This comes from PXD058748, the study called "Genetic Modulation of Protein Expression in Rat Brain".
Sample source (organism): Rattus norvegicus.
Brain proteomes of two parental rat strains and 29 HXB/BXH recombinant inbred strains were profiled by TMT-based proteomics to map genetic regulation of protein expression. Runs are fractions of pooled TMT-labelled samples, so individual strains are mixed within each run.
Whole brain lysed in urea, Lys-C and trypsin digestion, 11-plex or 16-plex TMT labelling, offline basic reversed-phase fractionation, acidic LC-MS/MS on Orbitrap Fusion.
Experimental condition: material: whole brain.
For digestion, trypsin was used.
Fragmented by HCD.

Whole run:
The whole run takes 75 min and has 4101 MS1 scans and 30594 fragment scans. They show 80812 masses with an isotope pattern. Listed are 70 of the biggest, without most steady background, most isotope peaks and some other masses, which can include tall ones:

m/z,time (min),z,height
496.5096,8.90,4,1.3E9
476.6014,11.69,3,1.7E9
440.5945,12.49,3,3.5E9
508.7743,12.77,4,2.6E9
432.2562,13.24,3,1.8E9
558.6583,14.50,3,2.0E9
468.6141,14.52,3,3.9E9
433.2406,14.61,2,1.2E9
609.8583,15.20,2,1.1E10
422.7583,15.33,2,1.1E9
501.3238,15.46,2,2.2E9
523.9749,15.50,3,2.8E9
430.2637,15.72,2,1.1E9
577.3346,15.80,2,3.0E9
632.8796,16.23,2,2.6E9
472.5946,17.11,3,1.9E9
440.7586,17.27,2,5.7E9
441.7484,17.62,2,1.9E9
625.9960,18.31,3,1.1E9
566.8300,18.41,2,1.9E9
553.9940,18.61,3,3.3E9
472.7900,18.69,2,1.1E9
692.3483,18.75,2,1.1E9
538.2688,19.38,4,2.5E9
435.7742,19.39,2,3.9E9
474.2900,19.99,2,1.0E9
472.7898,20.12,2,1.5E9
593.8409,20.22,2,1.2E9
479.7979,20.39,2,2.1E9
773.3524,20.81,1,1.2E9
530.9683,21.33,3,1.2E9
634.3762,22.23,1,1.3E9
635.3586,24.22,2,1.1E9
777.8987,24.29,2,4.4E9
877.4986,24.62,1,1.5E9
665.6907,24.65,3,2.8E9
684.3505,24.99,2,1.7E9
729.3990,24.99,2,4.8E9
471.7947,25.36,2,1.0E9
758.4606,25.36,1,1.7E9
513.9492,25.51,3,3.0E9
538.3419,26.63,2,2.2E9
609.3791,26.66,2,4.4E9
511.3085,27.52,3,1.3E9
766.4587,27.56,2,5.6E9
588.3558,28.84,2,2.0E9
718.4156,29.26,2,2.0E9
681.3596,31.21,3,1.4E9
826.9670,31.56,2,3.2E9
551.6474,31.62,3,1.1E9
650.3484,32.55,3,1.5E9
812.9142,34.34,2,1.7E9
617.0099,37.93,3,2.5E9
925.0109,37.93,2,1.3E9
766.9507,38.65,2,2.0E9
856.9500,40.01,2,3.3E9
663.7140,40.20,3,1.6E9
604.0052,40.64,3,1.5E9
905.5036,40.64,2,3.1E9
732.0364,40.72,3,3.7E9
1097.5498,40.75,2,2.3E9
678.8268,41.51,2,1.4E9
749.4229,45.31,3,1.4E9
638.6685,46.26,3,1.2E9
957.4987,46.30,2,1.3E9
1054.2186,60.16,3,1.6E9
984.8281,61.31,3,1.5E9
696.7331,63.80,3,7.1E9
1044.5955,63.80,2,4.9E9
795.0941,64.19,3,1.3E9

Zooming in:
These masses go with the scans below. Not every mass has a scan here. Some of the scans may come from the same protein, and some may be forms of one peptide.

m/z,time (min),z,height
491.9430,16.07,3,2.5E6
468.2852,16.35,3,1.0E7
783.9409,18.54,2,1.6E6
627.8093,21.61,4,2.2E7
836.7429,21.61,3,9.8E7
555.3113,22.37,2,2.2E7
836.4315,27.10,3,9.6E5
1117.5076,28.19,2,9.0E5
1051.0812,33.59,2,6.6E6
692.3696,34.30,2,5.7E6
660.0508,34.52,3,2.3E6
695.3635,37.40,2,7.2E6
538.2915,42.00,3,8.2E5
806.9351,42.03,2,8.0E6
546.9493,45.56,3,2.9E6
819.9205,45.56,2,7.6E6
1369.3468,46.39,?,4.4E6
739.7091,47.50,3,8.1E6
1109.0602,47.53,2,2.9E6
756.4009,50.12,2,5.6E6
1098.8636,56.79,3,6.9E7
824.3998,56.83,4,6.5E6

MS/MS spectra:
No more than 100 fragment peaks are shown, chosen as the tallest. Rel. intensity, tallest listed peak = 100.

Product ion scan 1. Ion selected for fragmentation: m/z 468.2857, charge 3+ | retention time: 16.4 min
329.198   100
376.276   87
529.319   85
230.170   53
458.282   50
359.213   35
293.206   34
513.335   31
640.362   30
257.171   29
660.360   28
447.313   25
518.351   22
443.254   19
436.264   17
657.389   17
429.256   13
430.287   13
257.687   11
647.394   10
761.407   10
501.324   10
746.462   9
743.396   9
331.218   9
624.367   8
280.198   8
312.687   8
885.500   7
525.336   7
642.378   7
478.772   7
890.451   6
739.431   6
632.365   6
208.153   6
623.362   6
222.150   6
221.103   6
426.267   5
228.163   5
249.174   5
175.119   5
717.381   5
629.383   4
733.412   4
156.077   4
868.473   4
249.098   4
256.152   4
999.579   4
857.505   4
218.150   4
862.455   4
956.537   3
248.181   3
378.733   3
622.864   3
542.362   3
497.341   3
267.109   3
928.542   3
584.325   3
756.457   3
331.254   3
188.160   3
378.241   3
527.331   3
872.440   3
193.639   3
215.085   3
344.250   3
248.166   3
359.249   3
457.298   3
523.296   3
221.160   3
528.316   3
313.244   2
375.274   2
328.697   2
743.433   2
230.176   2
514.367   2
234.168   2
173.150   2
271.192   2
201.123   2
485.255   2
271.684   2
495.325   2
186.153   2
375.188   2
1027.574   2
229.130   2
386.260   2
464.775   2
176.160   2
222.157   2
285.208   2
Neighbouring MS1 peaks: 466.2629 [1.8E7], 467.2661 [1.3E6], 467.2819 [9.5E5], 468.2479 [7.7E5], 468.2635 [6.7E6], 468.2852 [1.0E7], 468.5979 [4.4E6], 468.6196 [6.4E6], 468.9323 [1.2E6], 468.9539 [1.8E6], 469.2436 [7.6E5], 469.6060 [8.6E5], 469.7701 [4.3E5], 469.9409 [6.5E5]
Rank 1: [+229.1629]-RGVDVEAAK[+229.1629]
Confidence in the match: very strong
Alternatives: -
Source protein: Protein phosphatase 1 regulatory subunit (Ppp1r12c, A0A0G2K4R1)
Peak labels: 193.64 (b1++); 222.15 (b2++); 230.17 (intact tag); 271.68 (b3++); 329.20 (b4++); 359.25 (y1-NH3+); 376.28 (y1+); 378.73 (b5++); 426.27 (b2-NH3+); 430.29 (y2-NH3+); 443.25 (b6++); 447.31 (y2+); 478.77 (b7++); 501.32 (y3-NH3+); 514.37 (a3+); 518.35 (y3+); 525.34 (b3-NH3+); 542.36 (b3+); 629.38 (y4-H2O+); 640.36 (b4-NH3+); 647.39 (y4+); 657.39 (b4+); 739.43 (b5-NH3+); 746.46 (y5+); 756.46 (b5+); 857.51 (a6+); 868.47 (b6-NH3+); 885.50 (b6+); 928.54 (a7+); 956.54 (b7+); 999.58 (a8+); 1027.57 (b8+)
Likely interfering peptide: [+229.1629]-EVAMTEHK[+229.1629], 3+, precursor 468.26. Ions: 458.28 (b2+); 513.34 (y2+); 529.32 (b3+); 642.38 (y3+); 660.36 (b4+); 761.41 (b5+); 890.45 (b6+)

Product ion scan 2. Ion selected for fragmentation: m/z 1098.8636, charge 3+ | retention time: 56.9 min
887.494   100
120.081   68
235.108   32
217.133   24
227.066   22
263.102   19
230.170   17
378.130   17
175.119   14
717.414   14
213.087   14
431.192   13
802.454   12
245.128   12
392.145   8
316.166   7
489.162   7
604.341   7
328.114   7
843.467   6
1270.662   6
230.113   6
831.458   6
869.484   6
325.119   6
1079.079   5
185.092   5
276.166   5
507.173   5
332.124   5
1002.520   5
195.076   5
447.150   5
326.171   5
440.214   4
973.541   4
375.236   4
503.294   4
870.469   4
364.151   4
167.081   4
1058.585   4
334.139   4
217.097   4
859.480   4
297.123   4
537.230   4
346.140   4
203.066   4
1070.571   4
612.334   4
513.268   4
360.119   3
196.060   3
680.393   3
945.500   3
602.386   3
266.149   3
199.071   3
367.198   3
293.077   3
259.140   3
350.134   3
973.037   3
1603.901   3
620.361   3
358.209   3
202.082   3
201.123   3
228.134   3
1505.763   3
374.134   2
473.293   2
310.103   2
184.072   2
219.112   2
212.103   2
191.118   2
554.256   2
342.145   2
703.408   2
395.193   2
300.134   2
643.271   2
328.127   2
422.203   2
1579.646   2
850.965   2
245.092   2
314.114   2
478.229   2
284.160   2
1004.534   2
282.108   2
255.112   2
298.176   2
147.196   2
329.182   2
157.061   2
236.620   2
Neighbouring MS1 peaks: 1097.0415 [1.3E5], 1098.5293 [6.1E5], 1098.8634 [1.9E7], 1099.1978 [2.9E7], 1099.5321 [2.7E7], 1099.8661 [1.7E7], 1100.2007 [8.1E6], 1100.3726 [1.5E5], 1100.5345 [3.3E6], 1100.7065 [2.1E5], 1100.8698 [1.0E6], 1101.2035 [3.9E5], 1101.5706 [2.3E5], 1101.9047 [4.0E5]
Rank 1: [+42.0106]-SDFDSNPFADPDLNNPFK[+229.1629]DPSVTQVTR
Confidence in the match: very strong
Alternatives: -
Source protein: Secretory carrier-associated membrane protein 1 (Scamp1, P56603)
Peak labels: 120.08 (immonium F); 167.08 (PS-H2O internal); 175.12 (y1+); 184.07 (SN-H2O internal); 185.09 (PS internal); 191.12 (FA-CO internal); 201.12 (VT internal); 202.08 (SN internal); 203.07 (DS internal); 212.10 (NP internal); 213.09 (DP internal); 217.13 (PF-CO internal); 219.11 (FA internal); 227.07 (b2-H2O+); 228.13 (LN internal); 230.11 (TQ internal); 230.17 (intact tag); 235.11 (DF-CO internal); 245.13 (PF internal); 259.14 (y2-NH3+); 263.10 (DF internal); 266.15 (PSV-H2O internal); 276.17 (y2+); 284.16 (PSV internal); 316.17 (PFA internal); 326.17 (PDL internal); 328.11 (DPD internal); 329.18 (VTQ internal); 332.12 (FDS-H2O internal); 334.14 (FAD internal); 350.13 (FDS internal); 358.21 (y3-NH3+); 364.15 (a3+); 374.13 (b3-H2O+); 375.24 (y3+); 378.13 (DFD internal); 392.15 (b3+); 431.19 (PFAD internal); 440.21 (PDLN internal); 473.29 (K[+229.1629]D internal); 489.16 (b4-H2O+); 503.29 (y4+); 507.17 (b4+); 513.27 (PSVTQ internal); 554.26 (PDLNN internal); 602.39 (PFK[+229.1629] internal); 604.34 (y5+); 612.33 (PSVTQV internal); 620.36 (FK[+229.1629]D internal); 643.27 (PFADPD internal); 680.39 (y10++); 703.41 (y6+); 717.41 (PFK[+229.1629]D internal); 802.45 (y12++); 850.97 (y13-NH3++); 859.48 (y13++); 869.48 (y8-H2O+); 870.47 (y8-NH3+); 887.49 (y8+); 973.04 (y15++); 973.54 (y15++ iso1); 1002.52 (y9+); 1070.57 (y17-NH3++); 1079.08 (y17++); 1603.90 (y12+)

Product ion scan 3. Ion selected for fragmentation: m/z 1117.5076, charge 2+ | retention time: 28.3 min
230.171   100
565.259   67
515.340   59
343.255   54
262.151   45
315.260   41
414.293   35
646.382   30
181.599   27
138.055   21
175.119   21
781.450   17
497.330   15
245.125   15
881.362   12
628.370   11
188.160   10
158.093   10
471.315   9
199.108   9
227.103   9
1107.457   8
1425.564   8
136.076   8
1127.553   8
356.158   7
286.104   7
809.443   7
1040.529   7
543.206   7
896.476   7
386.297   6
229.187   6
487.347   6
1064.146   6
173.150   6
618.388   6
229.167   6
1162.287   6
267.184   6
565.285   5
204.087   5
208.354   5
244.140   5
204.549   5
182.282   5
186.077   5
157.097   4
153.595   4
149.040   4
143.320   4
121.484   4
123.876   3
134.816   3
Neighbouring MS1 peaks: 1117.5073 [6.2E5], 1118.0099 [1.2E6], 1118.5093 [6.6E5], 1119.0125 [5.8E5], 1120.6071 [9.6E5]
Rank 1: [+229.1629]-LATMYSSGSPEGGSDSSESR
Confidence in the match: very strong
Alternatives: -
Source protein: E3 ubiquitin-protein ligase (Hectd1, D3ZLS5)
Peak labels: 136.08 (immonium Y); 158.09 (y1-NH3+); 175.12 (y1+); 199.11 (PE-CO internal); 227.10 (PE internal); 230.17 (intact tag); 244.14 (y2-H2O+); 245.13 (y2-NH3+); 262.15 (y2+); 315.26 (a1+); 343.26 (b1+); 386.30 (a2+); 414.29 (b2+); 487.35 (a3+); 497.33 (b3-H2O+); 515.34 (b3+); 543.21 (PEGGSD internal); 565.26 (y5+); 618.39 (a4+); 628.37 (b4-H2O+); 646.38 (b4+); 781.45 (a5+); 809.44 (b5+); 881.36 (y9+); 896.48 (b6+); 1040.53 (b8+); 1107.46 (y11+); 1127.55 (b9+); 1425.56 (y15+)

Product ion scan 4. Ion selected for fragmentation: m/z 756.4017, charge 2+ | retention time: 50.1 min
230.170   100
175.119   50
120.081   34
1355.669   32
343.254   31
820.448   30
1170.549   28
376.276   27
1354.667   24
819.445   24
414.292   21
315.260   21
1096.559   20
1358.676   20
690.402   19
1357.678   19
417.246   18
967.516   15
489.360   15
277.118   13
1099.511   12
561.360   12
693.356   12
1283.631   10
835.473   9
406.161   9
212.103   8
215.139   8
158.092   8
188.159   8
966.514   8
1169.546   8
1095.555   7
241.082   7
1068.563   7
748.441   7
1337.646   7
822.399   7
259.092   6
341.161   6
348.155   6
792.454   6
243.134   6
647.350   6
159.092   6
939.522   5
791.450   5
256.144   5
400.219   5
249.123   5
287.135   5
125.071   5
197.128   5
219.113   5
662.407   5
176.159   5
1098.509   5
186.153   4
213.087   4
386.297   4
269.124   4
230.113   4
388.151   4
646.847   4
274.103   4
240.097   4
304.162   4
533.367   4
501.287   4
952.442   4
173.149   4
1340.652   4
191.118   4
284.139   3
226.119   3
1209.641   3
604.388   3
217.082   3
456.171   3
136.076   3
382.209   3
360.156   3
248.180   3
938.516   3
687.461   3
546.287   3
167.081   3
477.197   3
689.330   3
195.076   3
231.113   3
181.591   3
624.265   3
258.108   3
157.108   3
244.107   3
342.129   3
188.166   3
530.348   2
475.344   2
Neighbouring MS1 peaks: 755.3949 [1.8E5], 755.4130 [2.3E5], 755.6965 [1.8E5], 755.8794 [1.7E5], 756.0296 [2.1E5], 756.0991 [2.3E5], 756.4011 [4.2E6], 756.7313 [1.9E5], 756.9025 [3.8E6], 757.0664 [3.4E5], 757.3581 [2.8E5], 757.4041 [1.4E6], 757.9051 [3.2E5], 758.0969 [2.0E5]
Rank 1: [+229.1629]-LAFEEFELER
Confidence in the match: very strong
Alternatives: -
Source protein: Multiple domain complement regulator 1 (Csmd1, Q45NC2)
Peak labels: 120.08 (immonium F); 157.11 (y1-H2O+); 158.09 (y1-NH3+); 175.12 (y1+); 230.17 (intact tag); 287.14 (y2-NH3+); 304.16 (y2+); 315.26 (a1+); 343.25 (b1+); 348.16 (AFE internal); 386.30 (a2+); 388.15 (FEE-H2O internal); 400.22 (y3-NH3+); 406.16 (FEE internal); 414.29 (b2+); 417.25 (y3+); 477.20 (AFEE internal); 533.37 (a3+); 546.29 (y4+); 561.36 (b3+); 662.41 (a4+); 690.40 (b4+); 693.36 (y5+); 791.45 (a5+); 819.45 (b5+); 822.40 (y6+); 938.52 (a6+); 966.51 (b6+); 1095.56 (b7+); 1098.51 (y8+); 1169.55 (y9+)

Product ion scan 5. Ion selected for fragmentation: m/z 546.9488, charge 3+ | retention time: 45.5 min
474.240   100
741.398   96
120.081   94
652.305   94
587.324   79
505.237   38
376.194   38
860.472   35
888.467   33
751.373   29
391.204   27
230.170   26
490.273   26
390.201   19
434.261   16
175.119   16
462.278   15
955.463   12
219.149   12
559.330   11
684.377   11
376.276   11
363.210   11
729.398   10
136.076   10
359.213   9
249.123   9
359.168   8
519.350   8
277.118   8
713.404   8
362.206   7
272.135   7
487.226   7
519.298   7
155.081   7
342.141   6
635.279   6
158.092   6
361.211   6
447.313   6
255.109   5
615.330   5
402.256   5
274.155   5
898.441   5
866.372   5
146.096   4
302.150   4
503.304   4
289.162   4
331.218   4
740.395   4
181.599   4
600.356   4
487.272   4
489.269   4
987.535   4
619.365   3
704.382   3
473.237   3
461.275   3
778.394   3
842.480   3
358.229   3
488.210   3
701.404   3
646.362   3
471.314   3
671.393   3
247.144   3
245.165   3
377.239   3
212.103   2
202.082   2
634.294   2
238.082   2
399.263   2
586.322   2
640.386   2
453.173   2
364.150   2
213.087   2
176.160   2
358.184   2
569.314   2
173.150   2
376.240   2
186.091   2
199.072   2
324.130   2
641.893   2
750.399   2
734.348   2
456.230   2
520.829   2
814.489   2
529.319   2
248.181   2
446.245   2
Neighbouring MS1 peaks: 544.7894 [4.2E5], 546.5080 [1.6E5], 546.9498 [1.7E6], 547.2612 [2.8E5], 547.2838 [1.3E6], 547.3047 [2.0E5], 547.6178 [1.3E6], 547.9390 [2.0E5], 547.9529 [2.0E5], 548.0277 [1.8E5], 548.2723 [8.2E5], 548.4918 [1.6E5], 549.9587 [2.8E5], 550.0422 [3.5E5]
Rank 1: [+229.1629]-EDLPGFVFESNR
Confidence in the match: very strong
Alternatives: -
Source protein: E3 ubiquitin-protein ligase (Hectd1, D3ZLS5)
Peak labels: 120.08 (immonium F); 155.08 (PG internal); 158.09 (y1-NH3+); 175.12 (y1+); 202.08 (SN internal); 219.15 (FV-CO internal); 230.17 (intact tag); 247.14 (FV internal); 249.12 (FE-CO internal); 272.14 (y2-NH3+); 277.12 (FE internal); 289.16 (y2+); 302.15 (PGF internal); 331.22 (a1+); 358.18 (y3-H2O+); 359.17 (y3-NH3+); 359.21 (b1+); 364.15 (FES internal); 376.19 (y3+); 446.25 (a2+); 456.23 (b2-H2O+); 474.24 (b2+); 487.23 (y4-H2O+); 488.21 (y4-NH3+); 505.24 (y4+); 559.33 (a3+); 569.31 (b3-H2O+); 587.32 (b3+); 634.29 (y5-H2O+); 635.28 (y5-NH3+); 652.31 (y5+); 684.38 (b4+); 713.40 (a5+); 734.35 (y6-NH3+); 741.40 (b5+); 751.37 (y6+); 860.47 (a6+); 888.47 (b6+); 898.44 (y7+); 955.46 (y8+); 987.54 (b7+)

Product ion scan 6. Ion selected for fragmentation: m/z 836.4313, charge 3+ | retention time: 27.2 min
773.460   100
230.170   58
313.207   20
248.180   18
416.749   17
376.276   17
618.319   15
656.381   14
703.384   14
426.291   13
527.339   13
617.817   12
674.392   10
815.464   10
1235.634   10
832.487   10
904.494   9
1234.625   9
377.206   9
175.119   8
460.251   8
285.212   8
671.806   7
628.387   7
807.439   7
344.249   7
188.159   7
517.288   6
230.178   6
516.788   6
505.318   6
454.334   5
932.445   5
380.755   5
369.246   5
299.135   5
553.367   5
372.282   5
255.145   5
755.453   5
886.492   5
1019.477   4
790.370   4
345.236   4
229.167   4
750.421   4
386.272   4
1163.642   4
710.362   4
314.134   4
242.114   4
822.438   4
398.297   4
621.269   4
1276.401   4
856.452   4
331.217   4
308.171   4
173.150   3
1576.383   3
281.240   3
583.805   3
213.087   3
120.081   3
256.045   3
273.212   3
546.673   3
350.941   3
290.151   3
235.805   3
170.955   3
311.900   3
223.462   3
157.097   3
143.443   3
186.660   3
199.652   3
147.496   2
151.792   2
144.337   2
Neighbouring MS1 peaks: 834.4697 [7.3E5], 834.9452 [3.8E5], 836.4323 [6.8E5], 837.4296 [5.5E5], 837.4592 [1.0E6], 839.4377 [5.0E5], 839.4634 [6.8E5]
Rank 1: [+229.1629]-RIAFDAESDPSNAPGSGTEK[+229.1629]
Confidence in the match: strong
Alternatives: -
Source protein: Engulfment and cell motility 2 (Elmo2, A0A8I6G6K9)
Peak labels: 120.08 (immonium F); 230.17 (intact tag); 376.28 (y1+); 386.27 (b1+); 416.75 (b5++); 505.32 (y2+); 516.79 (b7++); 517.29 (b7++ iso1); 553.37 (b3-NH3+); 617.82 (b9++); 618.32 (b9++ iso1); 750.42 (y5+); 807.44 (y6+); 815.46 (b5-NH3+); 832.49 (b5+); 886.49 (b6-NH3+); 904.49 (y7+); 1234.63 (b9+); 1235.63 (b9+ iso1)
Likely interfering peptide: [+229.1629]-SGC[+57.0215]QQAASEHGLVVIAPDTSPR, 3+, precursor 837.09. Ions: 175.12 (y1+); 460.25 (y4+); 790.37 (b5+); 856.45 (y8+); 932.45 (b7+); 1019.48 (b8+)

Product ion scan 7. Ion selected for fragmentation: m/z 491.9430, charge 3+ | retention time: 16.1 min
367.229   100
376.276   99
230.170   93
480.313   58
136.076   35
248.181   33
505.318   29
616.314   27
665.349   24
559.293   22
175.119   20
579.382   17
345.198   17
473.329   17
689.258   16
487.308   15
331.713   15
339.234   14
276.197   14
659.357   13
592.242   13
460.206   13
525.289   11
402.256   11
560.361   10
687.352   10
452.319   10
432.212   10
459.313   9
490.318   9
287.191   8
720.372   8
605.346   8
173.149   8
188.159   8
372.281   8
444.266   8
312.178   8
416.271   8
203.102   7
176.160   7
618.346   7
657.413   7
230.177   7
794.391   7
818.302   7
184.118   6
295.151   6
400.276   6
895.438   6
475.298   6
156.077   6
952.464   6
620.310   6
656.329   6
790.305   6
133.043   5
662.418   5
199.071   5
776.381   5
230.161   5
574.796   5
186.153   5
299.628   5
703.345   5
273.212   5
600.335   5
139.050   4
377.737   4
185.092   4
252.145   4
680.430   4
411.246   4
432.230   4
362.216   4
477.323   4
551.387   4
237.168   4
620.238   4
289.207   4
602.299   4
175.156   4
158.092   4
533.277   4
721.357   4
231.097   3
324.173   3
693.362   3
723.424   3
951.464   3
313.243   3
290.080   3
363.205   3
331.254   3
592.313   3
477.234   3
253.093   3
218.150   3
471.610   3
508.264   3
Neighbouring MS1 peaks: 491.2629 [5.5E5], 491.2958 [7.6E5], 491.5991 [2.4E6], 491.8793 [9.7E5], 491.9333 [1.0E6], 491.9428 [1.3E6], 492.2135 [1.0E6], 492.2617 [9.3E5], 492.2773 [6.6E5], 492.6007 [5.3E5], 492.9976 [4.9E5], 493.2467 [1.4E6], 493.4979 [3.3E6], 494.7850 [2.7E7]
Rank 1: [+229.1629]-HLVTEC[+57.0215]EK[+229.1629]
Confidence in the match: very strong
Alternatives: -
Source protein: Cullin-9 (Cul9, A0A0G2K652)
Peak labels: 133.04 (immonium C(cam)); 184.12 (b1++); 230.17 (intact tag); 324.17 (y3-H2O++); 331.71 (b4-H2O++); 339.23 (a1+); 367.23 (b1+); 376.28 (y1+); 452.32 (a2+); 480.31 (b2+); 487.31 (y2-H2O+); 505.32 (y2+); 551.39 (a3+); 579.38 (b3+); 662.42 (b4-H2O+); 665.35 (y3+); 680.43 (b4+); 776.38 (y4-H2O+); 794.39 (y4+); 895.44 (y5+)

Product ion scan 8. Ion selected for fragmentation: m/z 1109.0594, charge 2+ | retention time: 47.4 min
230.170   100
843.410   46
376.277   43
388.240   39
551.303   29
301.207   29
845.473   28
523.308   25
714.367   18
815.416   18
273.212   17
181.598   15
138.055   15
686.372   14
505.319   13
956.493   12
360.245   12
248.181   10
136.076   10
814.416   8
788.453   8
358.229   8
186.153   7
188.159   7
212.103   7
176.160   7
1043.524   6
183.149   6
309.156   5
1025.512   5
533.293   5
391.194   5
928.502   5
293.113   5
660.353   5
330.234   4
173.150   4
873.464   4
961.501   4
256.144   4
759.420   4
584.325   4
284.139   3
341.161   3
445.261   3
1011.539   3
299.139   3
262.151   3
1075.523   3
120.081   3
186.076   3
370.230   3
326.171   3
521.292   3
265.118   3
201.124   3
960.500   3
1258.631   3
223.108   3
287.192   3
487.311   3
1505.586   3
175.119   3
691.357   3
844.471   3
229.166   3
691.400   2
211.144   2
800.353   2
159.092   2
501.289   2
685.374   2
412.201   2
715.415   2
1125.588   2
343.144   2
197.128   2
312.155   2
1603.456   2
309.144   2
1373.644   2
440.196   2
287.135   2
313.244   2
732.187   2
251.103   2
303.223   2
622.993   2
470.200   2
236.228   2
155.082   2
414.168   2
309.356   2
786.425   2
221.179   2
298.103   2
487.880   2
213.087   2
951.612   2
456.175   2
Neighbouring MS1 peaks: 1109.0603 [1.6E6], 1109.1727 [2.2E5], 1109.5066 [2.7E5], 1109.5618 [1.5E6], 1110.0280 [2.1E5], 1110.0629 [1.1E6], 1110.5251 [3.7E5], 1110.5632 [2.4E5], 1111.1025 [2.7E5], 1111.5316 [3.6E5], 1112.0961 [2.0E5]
Rank 1: [+229.1629]-ASYYEISVDDGPWEK[+229.1629]
Confidence in the match: very strong
Alternatives: -
Source protein: NAD kinase 2, mitochondrial (Nadk2, Q1HCL7)
Peak labels: 136.08 (immonium Y); 155.08 (GP internal); 159.09 (immonium W); 201.12 (IS internal); 223.11 (SY-CO internal); 230.17 (intact tag); 251.10 (SY internal); 256.14 (PW-CO internal); 265.12 (YE-CO internal); 273.21 (a1+); 284.14 (PW internal); 293.11 (YE internal); 301.21 (b1+); 341.16 (GPW internal); 360.25 (a2+); 370.23 (b2-H2O+); 376.28 (y1+); 388.24 (b2+); 414.17 (SYY internal); 456.18 (YYE internal); 470.20 (GPWE internal); 487.31 (y2-H2O+); 505.32 (y2+); 523.31 (a3+); 533.29 (b3-H2O+); 551.30 (b3+); 686.37 (a4+); 691.40 (y3+); 714.37 (b4+); 788.45 (y4+); 815.42 (a5+); 843.41 (b5+); 845.47 (y5+); 928.50 (a6+); 956.49 (b6+); 960.50 (y6+); 1025.51 (b7-H2O+); 1043.52 (b7+); 1075.52 (y7+)

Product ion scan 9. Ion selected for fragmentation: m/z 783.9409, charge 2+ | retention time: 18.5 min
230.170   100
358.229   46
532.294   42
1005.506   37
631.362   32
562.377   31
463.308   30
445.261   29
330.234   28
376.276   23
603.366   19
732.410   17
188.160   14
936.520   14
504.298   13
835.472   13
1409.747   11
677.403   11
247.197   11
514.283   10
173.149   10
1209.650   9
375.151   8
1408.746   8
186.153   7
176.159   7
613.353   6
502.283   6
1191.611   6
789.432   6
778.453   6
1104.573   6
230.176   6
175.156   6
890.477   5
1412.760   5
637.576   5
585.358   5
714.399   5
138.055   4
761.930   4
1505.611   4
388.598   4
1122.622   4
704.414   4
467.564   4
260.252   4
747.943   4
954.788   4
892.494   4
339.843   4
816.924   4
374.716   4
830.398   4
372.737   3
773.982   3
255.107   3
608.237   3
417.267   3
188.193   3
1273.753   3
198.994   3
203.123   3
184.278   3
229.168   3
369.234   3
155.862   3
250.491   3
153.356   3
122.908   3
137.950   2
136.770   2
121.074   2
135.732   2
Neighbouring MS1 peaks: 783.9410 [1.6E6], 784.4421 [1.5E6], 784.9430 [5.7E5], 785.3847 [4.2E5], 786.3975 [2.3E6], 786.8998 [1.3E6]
Rank 1: [+229.1629]-QSSVTGTDVSK[+229.1629]
Confidence in the match: very strong
Alternatives: -
Source protein: Rho GTPase-activating protein 20 (Arhgap20, Q6REY9)
Peak labels: 230.17 (intact tag); 330.23 (a1+); 358.23 (b1+); 375.15 (TGTD internal); 376.28 (y1+); 417.27 (a2+); 445.26 (b2+); 463.31 (y2+); 504.30 (a3+); 514.28 (b3-H2O+); 532.29 (b3+); 562.38 (y3+); 603.37 (a4+); 613.35 (b4-H2O+); 631.36 (b4+); 677.40 (y4+); 704.41 (a5+); 714.40 (b5-H2O+); 732.41 (b5+); 778.45 (y5+); 789.43 (b6+); 835.47 (y6+); 890.48 (b7+); 936.52 (y7+); 1005.51 (b8+); 1104.57 (b9+); 1122.62 (y9+); 1191.61 (b10+); 1209.65 (y10+)

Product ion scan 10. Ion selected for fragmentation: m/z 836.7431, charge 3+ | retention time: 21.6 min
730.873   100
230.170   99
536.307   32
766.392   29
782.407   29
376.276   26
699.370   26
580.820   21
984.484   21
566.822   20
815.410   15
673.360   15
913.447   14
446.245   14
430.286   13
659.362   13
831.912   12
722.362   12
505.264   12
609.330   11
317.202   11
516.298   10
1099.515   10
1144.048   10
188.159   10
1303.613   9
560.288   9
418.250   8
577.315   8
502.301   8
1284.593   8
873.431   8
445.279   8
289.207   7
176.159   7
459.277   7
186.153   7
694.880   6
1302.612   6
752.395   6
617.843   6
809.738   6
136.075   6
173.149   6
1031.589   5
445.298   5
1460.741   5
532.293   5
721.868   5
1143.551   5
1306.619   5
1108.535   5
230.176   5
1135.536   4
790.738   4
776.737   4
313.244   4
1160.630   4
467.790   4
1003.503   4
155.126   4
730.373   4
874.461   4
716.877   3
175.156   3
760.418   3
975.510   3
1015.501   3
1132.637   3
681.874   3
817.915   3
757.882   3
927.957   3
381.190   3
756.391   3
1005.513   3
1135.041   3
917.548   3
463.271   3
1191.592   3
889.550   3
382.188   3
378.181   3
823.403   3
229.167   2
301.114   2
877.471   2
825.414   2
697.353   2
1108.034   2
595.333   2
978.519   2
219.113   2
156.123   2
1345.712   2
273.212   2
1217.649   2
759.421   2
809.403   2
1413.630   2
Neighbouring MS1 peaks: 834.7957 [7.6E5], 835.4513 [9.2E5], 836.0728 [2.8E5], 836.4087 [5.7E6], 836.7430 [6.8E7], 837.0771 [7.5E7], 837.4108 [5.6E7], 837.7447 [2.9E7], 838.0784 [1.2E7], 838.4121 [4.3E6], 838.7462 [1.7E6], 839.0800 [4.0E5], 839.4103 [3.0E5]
Rank 1: [+229.1629]-SENK[+229.1629]NEGQDAMM[+15.9949]YC[+57.0215]K[+229.1629]
Confidence in the match: strong
Alternatives: [+229.1629]-SENK[+229.1629]NEGQDAM[+15.9949]MYC[+57.0215]K[+229.1629] (very weak)
The doubt is over which residue is modified.
Source protein: Neuroplastin (Nptn, P97546)
Peak labels (top candidate): 136.08 (immonium Y); 230.17 (intact tag); 289.21 (a1+); 301.11 (NEG internal); 317.20 (b1+); 376.28 (y1+); 418.25 (a2+); 446.25 (b2+); 459.28 (b4++); 516.30 (b5++); 532.29 (a3+); 536.31 (y2+); 560.29 (b3+); 580.82 (b6++); 609.33 (b7++); 673.36 (b8++); 699.37 (y3+); 721.87 (b9-H2O++); 722.36 (b9-NH3++); 730.87 (b9++); 757.88 (b10-NH3++); 766.39 (b10++); 782.41 (y4-CH4SO+); 815.41 (p-CH4SO+++); 823.40 (b11-NH3++); 831.91 (b11++); 889.55 (a4+); 913.45 (y5-CH4SO+); 917.55 (b4+); 984.48 (y6-CH4SO+); 1031.59 (b5+); 1099.52 (y7-CH4SO+); 1132.64 (a6+); 1160.63 (b6+); 1217.65 (b7+); 1284.59 (y9-CH4SO+); 1345.71 (b8+); 1413.63 (y10-CH4SO+); 1460.74 (b9+)

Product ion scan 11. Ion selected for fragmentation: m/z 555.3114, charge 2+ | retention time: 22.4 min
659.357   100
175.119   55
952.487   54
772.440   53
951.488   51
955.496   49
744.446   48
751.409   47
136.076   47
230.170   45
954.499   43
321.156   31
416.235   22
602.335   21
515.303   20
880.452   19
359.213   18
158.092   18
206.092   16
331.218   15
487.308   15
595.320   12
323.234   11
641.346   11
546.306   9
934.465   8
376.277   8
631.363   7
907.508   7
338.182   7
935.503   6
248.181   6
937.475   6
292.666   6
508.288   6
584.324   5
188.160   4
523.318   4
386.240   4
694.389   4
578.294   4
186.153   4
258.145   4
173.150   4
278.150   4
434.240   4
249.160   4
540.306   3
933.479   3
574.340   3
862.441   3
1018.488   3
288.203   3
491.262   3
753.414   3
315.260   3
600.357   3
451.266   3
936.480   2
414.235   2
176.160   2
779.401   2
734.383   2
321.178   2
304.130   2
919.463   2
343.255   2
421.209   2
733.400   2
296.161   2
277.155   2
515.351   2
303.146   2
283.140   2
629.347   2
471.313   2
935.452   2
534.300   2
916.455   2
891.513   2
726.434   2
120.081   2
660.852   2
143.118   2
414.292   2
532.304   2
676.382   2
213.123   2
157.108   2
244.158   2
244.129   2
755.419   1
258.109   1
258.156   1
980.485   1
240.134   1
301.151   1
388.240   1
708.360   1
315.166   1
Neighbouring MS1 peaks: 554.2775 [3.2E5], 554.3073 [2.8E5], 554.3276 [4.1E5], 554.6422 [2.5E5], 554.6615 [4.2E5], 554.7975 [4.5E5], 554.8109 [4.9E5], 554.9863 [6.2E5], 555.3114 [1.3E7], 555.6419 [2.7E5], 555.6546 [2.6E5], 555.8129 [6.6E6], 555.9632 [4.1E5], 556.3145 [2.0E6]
Rank 1: [+229.1629]-EGVSGLYR
Confidence in the match: very strong
Alternatives: -
Source protein: Mitochondrial adenyl nucleotide antiporter SLC25A24 (Slc25a24, B1WC67)
Peak labels: 136.08 (immonium Y); 157.11 (y1-H2O+); 158.09 (y1-NH3+); 175.12 (y1+); 230.17 (intact tag); 240.13 (SGL-H2O internal); 244.13 (GVS internal); 249.16 (LY-CO internal); 258.15 (SGL internal); 277.16 (LY internal); 301.15 (GVSG internal); 321.16 (y2-NH3+); 331.22 (a1+); 338.18 (y2+); 359.21 (b1+); 388.24 (a2+); 416.24 (b2+); 421.21 (SGLY internal); 434.24 (y3-NH3+); 451.27 (y3+); 487.31 (a3+); 491.26 (y4-NH3+); 508.29 (y4+); 515.30 (b3+); 546.31 (p-H2O++); 574.34 (a4+); 578.29 (y5-NH3+); 584.32 (b4-H2O+); 595.32 (y5+); 602.34 (b4+); 631.36 (a5+); 641.35 (b5-H2O+); 659.36 (b5+); 676.38 (y6-H2O+); 694.39 (y6+); 733.40 (y7-H2O+); 734.38 (y7-NH3+); 744.45 (a6+); 751.41 (y7+); 772.44 (b6+); 907.51 (a7+); 935.50 (b7+)

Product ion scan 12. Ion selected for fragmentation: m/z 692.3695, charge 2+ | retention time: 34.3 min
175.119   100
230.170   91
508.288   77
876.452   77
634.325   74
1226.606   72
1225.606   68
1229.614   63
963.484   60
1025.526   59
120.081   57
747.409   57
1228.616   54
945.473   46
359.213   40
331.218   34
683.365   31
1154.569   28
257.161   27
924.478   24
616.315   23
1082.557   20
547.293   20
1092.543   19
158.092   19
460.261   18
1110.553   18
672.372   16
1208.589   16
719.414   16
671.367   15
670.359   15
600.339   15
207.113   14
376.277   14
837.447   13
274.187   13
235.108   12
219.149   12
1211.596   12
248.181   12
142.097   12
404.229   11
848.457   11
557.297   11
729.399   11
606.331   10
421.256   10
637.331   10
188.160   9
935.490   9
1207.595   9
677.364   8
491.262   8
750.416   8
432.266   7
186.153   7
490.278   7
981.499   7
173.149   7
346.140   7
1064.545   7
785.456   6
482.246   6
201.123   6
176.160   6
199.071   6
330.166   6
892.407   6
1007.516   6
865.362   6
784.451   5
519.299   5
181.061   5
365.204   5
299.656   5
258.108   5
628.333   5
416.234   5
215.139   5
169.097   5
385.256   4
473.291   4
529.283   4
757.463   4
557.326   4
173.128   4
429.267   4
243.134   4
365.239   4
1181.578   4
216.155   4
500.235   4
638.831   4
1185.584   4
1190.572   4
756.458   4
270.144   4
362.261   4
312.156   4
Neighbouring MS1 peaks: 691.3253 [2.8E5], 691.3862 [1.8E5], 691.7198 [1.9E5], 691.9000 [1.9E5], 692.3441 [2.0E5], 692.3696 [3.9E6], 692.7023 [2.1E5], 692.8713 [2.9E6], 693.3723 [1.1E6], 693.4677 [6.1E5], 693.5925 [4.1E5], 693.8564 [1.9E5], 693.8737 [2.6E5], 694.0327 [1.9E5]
Rank 1: [+229.1629]-ETSSLESFVR
Confidence in the match: very strong
Alternatives: -
Source protein: E3 ubiquitin-protein ligase (Hectd1, D3ZLS5)
Peak labels: 120.08 (immonium F); 158.09 (y1-NH3+); 173.13 (SL-CO internal); 175.12 (y1+); 201.12 (SL internal); 207.11 (SF-CO internal); 215.14 (LE-CO internal); 230.17 (intact tag); 235.11 (SF internal); 243.13 (LE internal); 257.16 (y2-NH3+); 274.19 (y2+); 312.16 (SLE-H2O internal); 330.17 (SLE internal); 331.22 (a1+); 359.21 (b1+); 404.23 (y3-NH3+); 421.26 (y3+); 432.27 (a2+); 460.26 (b2+); 490.28 (y4-H2O+); 491.26 (y4-NH3+); 508.29 (y4+); 519.30 (a3+); 529.28 (b3-H2O+); 547.29 (b3+); 606.33 (a4+); 616.32 (b4-H2O+); 634.33 (b4+); 637.33 (y5+); 683.37 (p-H2O++); 719.41 (a5+); 729.40 (b5-H2O+); 747.41 (b5+); 750.42 (y6+); 837.45 (y7+); 848.46 (a6+); 876.45 (b6+); 924.48 (y8+); 935.49 (a7+); 945.47 (b7-H2O+); 963.48 (b7+); 1007.52 (y9-H2O+); 1025.53 (y9+); 1082.56 (a8+); 1092.54 (b8-H2O+); 1110.55 (b8+)

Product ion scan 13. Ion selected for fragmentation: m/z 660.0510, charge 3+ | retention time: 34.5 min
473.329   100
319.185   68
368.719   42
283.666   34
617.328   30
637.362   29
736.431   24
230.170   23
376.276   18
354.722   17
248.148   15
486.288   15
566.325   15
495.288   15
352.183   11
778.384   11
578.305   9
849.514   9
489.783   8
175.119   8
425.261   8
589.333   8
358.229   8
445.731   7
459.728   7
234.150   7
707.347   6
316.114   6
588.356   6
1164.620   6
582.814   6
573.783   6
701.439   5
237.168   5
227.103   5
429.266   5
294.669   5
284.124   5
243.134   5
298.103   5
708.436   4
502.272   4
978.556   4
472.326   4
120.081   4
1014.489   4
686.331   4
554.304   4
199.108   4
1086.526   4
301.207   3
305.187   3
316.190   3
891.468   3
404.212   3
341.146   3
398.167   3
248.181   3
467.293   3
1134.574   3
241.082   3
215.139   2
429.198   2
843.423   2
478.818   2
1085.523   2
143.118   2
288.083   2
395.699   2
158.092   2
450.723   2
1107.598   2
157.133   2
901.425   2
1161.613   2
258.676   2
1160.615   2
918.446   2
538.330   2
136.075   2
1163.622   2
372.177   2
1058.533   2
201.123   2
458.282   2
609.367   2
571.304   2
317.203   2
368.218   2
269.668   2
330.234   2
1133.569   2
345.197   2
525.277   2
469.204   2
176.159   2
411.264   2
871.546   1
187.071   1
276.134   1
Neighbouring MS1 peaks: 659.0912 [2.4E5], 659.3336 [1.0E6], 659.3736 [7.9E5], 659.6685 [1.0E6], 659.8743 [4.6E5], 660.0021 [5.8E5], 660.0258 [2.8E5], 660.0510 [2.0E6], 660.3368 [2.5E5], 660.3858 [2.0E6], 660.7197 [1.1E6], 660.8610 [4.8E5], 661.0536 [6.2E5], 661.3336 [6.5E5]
Rank 1: [+229.1629]-QHAAVLEEGILDPK[+229.1629]
Confidence in the match: very strong
Alternatives: -
Source protein: 3'-phosphoadenosine 5'-phosphosulfate synthase 2 (Papss2, F7FL77)
Peak labels: 187.07 (EG internal); 215.14 (LE-CO internal); 230.17 (intact tag); 237.17 (y2++); 243.13 (LE internal); 248.15 (b2++); 283.67 (b3++); 298.10 (EEG-H2O internal); 316.11 (EEG internal); 319.19 (b4++); 330.23 (a1+); 358.23 (b1+); 368.72 (b5++); 372.18 (LEE internal); 376.28 (y1+); 425.26 (b6++); 429.20 (LEEG internal); 467.29 (a2+); 473.33 (y2+); 489.78 (b7++); 495.29 (b2+); 538.33 (a3+); 554.30 (b8++); 566.33 (b3+); 582.81 (b9++); 588.36 (y3+); 609.37 (a4+); 637.36 (b4+); 701.44 (y4+); 708.44 (a5+); 736.43 (b5+); 849.51 (b6+); 871.55 (y6+); 978.56 (b7+); 1107.60 (b8+); 1164.62 (b9+)
Likely interfering peptide: [+229.1629]-AQGMPEGGGALAEGFQAR, 3+, precursor 659.33. Ions: 175.12 (y1+); 429.27 (b2+); 486.29 (b3+); 578.31 (y5+); 617.33 (b4+); 707.35 (y6+); 778.38 (y7+); 843.42 (b6+); 891.47 (y8+); 1014.49 (b9+); 1085.52 (b10+); 1133.57 (y12+)

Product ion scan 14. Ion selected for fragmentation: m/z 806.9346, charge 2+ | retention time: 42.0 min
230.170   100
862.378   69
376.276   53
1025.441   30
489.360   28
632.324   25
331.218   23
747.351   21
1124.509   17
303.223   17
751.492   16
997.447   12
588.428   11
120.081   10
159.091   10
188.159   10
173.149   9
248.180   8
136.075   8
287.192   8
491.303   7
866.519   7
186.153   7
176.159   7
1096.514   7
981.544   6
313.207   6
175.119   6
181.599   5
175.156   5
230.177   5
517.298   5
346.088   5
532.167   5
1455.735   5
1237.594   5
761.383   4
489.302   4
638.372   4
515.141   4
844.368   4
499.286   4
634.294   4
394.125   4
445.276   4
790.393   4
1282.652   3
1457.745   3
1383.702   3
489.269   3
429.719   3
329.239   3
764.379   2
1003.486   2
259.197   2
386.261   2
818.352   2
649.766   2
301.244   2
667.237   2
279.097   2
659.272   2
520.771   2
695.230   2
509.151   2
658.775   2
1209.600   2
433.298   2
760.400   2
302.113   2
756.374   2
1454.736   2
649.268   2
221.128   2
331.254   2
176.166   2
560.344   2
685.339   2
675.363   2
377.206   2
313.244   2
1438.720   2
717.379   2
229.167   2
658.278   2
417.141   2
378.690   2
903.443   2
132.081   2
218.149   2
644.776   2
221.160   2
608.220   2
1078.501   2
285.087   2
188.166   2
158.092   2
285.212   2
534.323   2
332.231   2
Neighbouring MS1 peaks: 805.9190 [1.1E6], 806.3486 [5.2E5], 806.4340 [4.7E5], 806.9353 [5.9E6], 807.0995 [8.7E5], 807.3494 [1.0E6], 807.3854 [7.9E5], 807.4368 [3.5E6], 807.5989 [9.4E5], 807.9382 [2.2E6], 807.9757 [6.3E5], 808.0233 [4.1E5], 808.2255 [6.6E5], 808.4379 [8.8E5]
Rank 1: [+229.1629]-TWDDDYVLK[+229.1629]
Confidence in the match: very strong
Alternatives: -
Source protein: E3 ubiquitin-protein ligase (Hectd1, D3ZLS5)
Peak labels: 136.08 (immonium Y); 159.09 (immonium W); 230.17 (intact tag); 279.10 (DY internal); 302.11 (WD internal); 303.22 (a1+); 331.22 (b1+); 346.09 (DDD internal); 376.28 (y1+); 394.13 (DDY internal); 417.14 (WDD internal); 489.30 (a2+); 489.36 (y2+); 499.29 (b2-H2O+); 509.15 (DDDY internal); 517.30 (b2+); 532.17 (WDDD internal); 588.43 (y3+); 632.32 (b3+); 747.35 (b4+); 751.49 (y4+); 844.37 (b5-H2O+); 862.38 (b5+); 866.52 (y5+); 981.54 (y6+); 997.45 (a6+); 1025.44 (b6+); 1096.51 (a7+); 1124.51 (b7+); 1209.60 (a8+); 1237.59 (b8+); 1282.65 (y8+)

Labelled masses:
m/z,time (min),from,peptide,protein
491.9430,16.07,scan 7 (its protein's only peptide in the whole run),[+229.1629]-HLVTEC[+57.0215]EK[+229.1629],Cul9 (rests on one peptide)
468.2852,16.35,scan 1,[+229.1629]-RGVDVEAAK[+229.1629],Ppp1r12c
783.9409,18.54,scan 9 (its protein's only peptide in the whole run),[+229.1629]-QSSVTGTDVSK[+229.1629],Arhgap20 (rests on one peptide)
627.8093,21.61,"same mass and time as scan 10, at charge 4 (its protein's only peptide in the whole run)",[+229.1629]-SENK[+229.1629]NEGQDAMM[+15.9949]YC[+57.0215]K[+229.1629] (site uncertain),Nptn (rests on one peptide)
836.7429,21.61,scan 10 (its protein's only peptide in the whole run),[+229.1629]-SENK[+229.1629]NEGQDAMM[+15.9949]YC[+57.0215]K[+229.1629] (site uncertain),Nptn (rests on one peptide)
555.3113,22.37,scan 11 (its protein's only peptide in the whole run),[+229.1629]-EGVSGLYR,Slc25a24 (rests on one peptide)
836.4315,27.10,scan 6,[+229.1629]-RIAFDAESDPSNAPGSGTEK[+229.1629],Elmo2
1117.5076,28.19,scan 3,[+229.1629]-LATMYSSGSPEGGSDSSESR,Hectd1
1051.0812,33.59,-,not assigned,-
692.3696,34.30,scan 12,[+229.1629]-ETSSLESFVR,Hectd1
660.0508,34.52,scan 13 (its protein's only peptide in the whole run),[+229.1629]-QHAAVLEEGILDPK[+229.1629],Papss2 (rests on one peptide)
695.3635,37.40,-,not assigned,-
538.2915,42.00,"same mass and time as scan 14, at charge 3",[+229.1629]-TWDDDYVLK[+229.1629],Hectd1
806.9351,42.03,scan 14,[+229.1629]-TWDDDYVLK[+229.1629],Hectd1
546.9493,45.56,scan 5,[+229.1629]-EDLPGFVFESNR,Hectd1
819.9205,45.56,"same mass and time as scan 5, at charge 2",[+229.1629]-EDLPGFVFESNR,Hectd1
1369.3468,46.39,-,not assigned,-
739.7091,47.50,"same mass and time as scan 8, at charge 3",[+229.1629]-ASYYEISVDDGPWEK[+229.1629],Nadk2
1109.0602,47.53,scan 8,[+229.1629]-ASYYEISVDDGPWEK[+229.1629],Nadk2
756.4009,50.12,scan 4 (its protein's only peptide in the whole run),[+229.1629]-LAFEEFELER,Csmd1 (rests on one peptide)
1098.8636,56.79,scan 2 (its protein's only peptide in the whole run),[+42.0106]-SDFDSNPFADPDLNNPFK[+229.1629]DPSVTQVTR,Scamp1 (rests on one peptide)
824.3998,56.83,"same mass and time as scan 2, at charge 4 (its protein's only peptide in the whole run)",[+42.0106]-SDFDSNPFADPDLNNPFK[+229.1629]DPSVTQVTR,Scamp1 (rests on one peptide)

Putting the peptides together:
- Scans 3, 5, 12 and 14: 4 peptides of E3 ubiquitin-protein ligase (Hectd1, D3ZLS5). These scans cover residues 702-721, 783-794, 1541-1550 and 1760-1768 of its 2610 residues.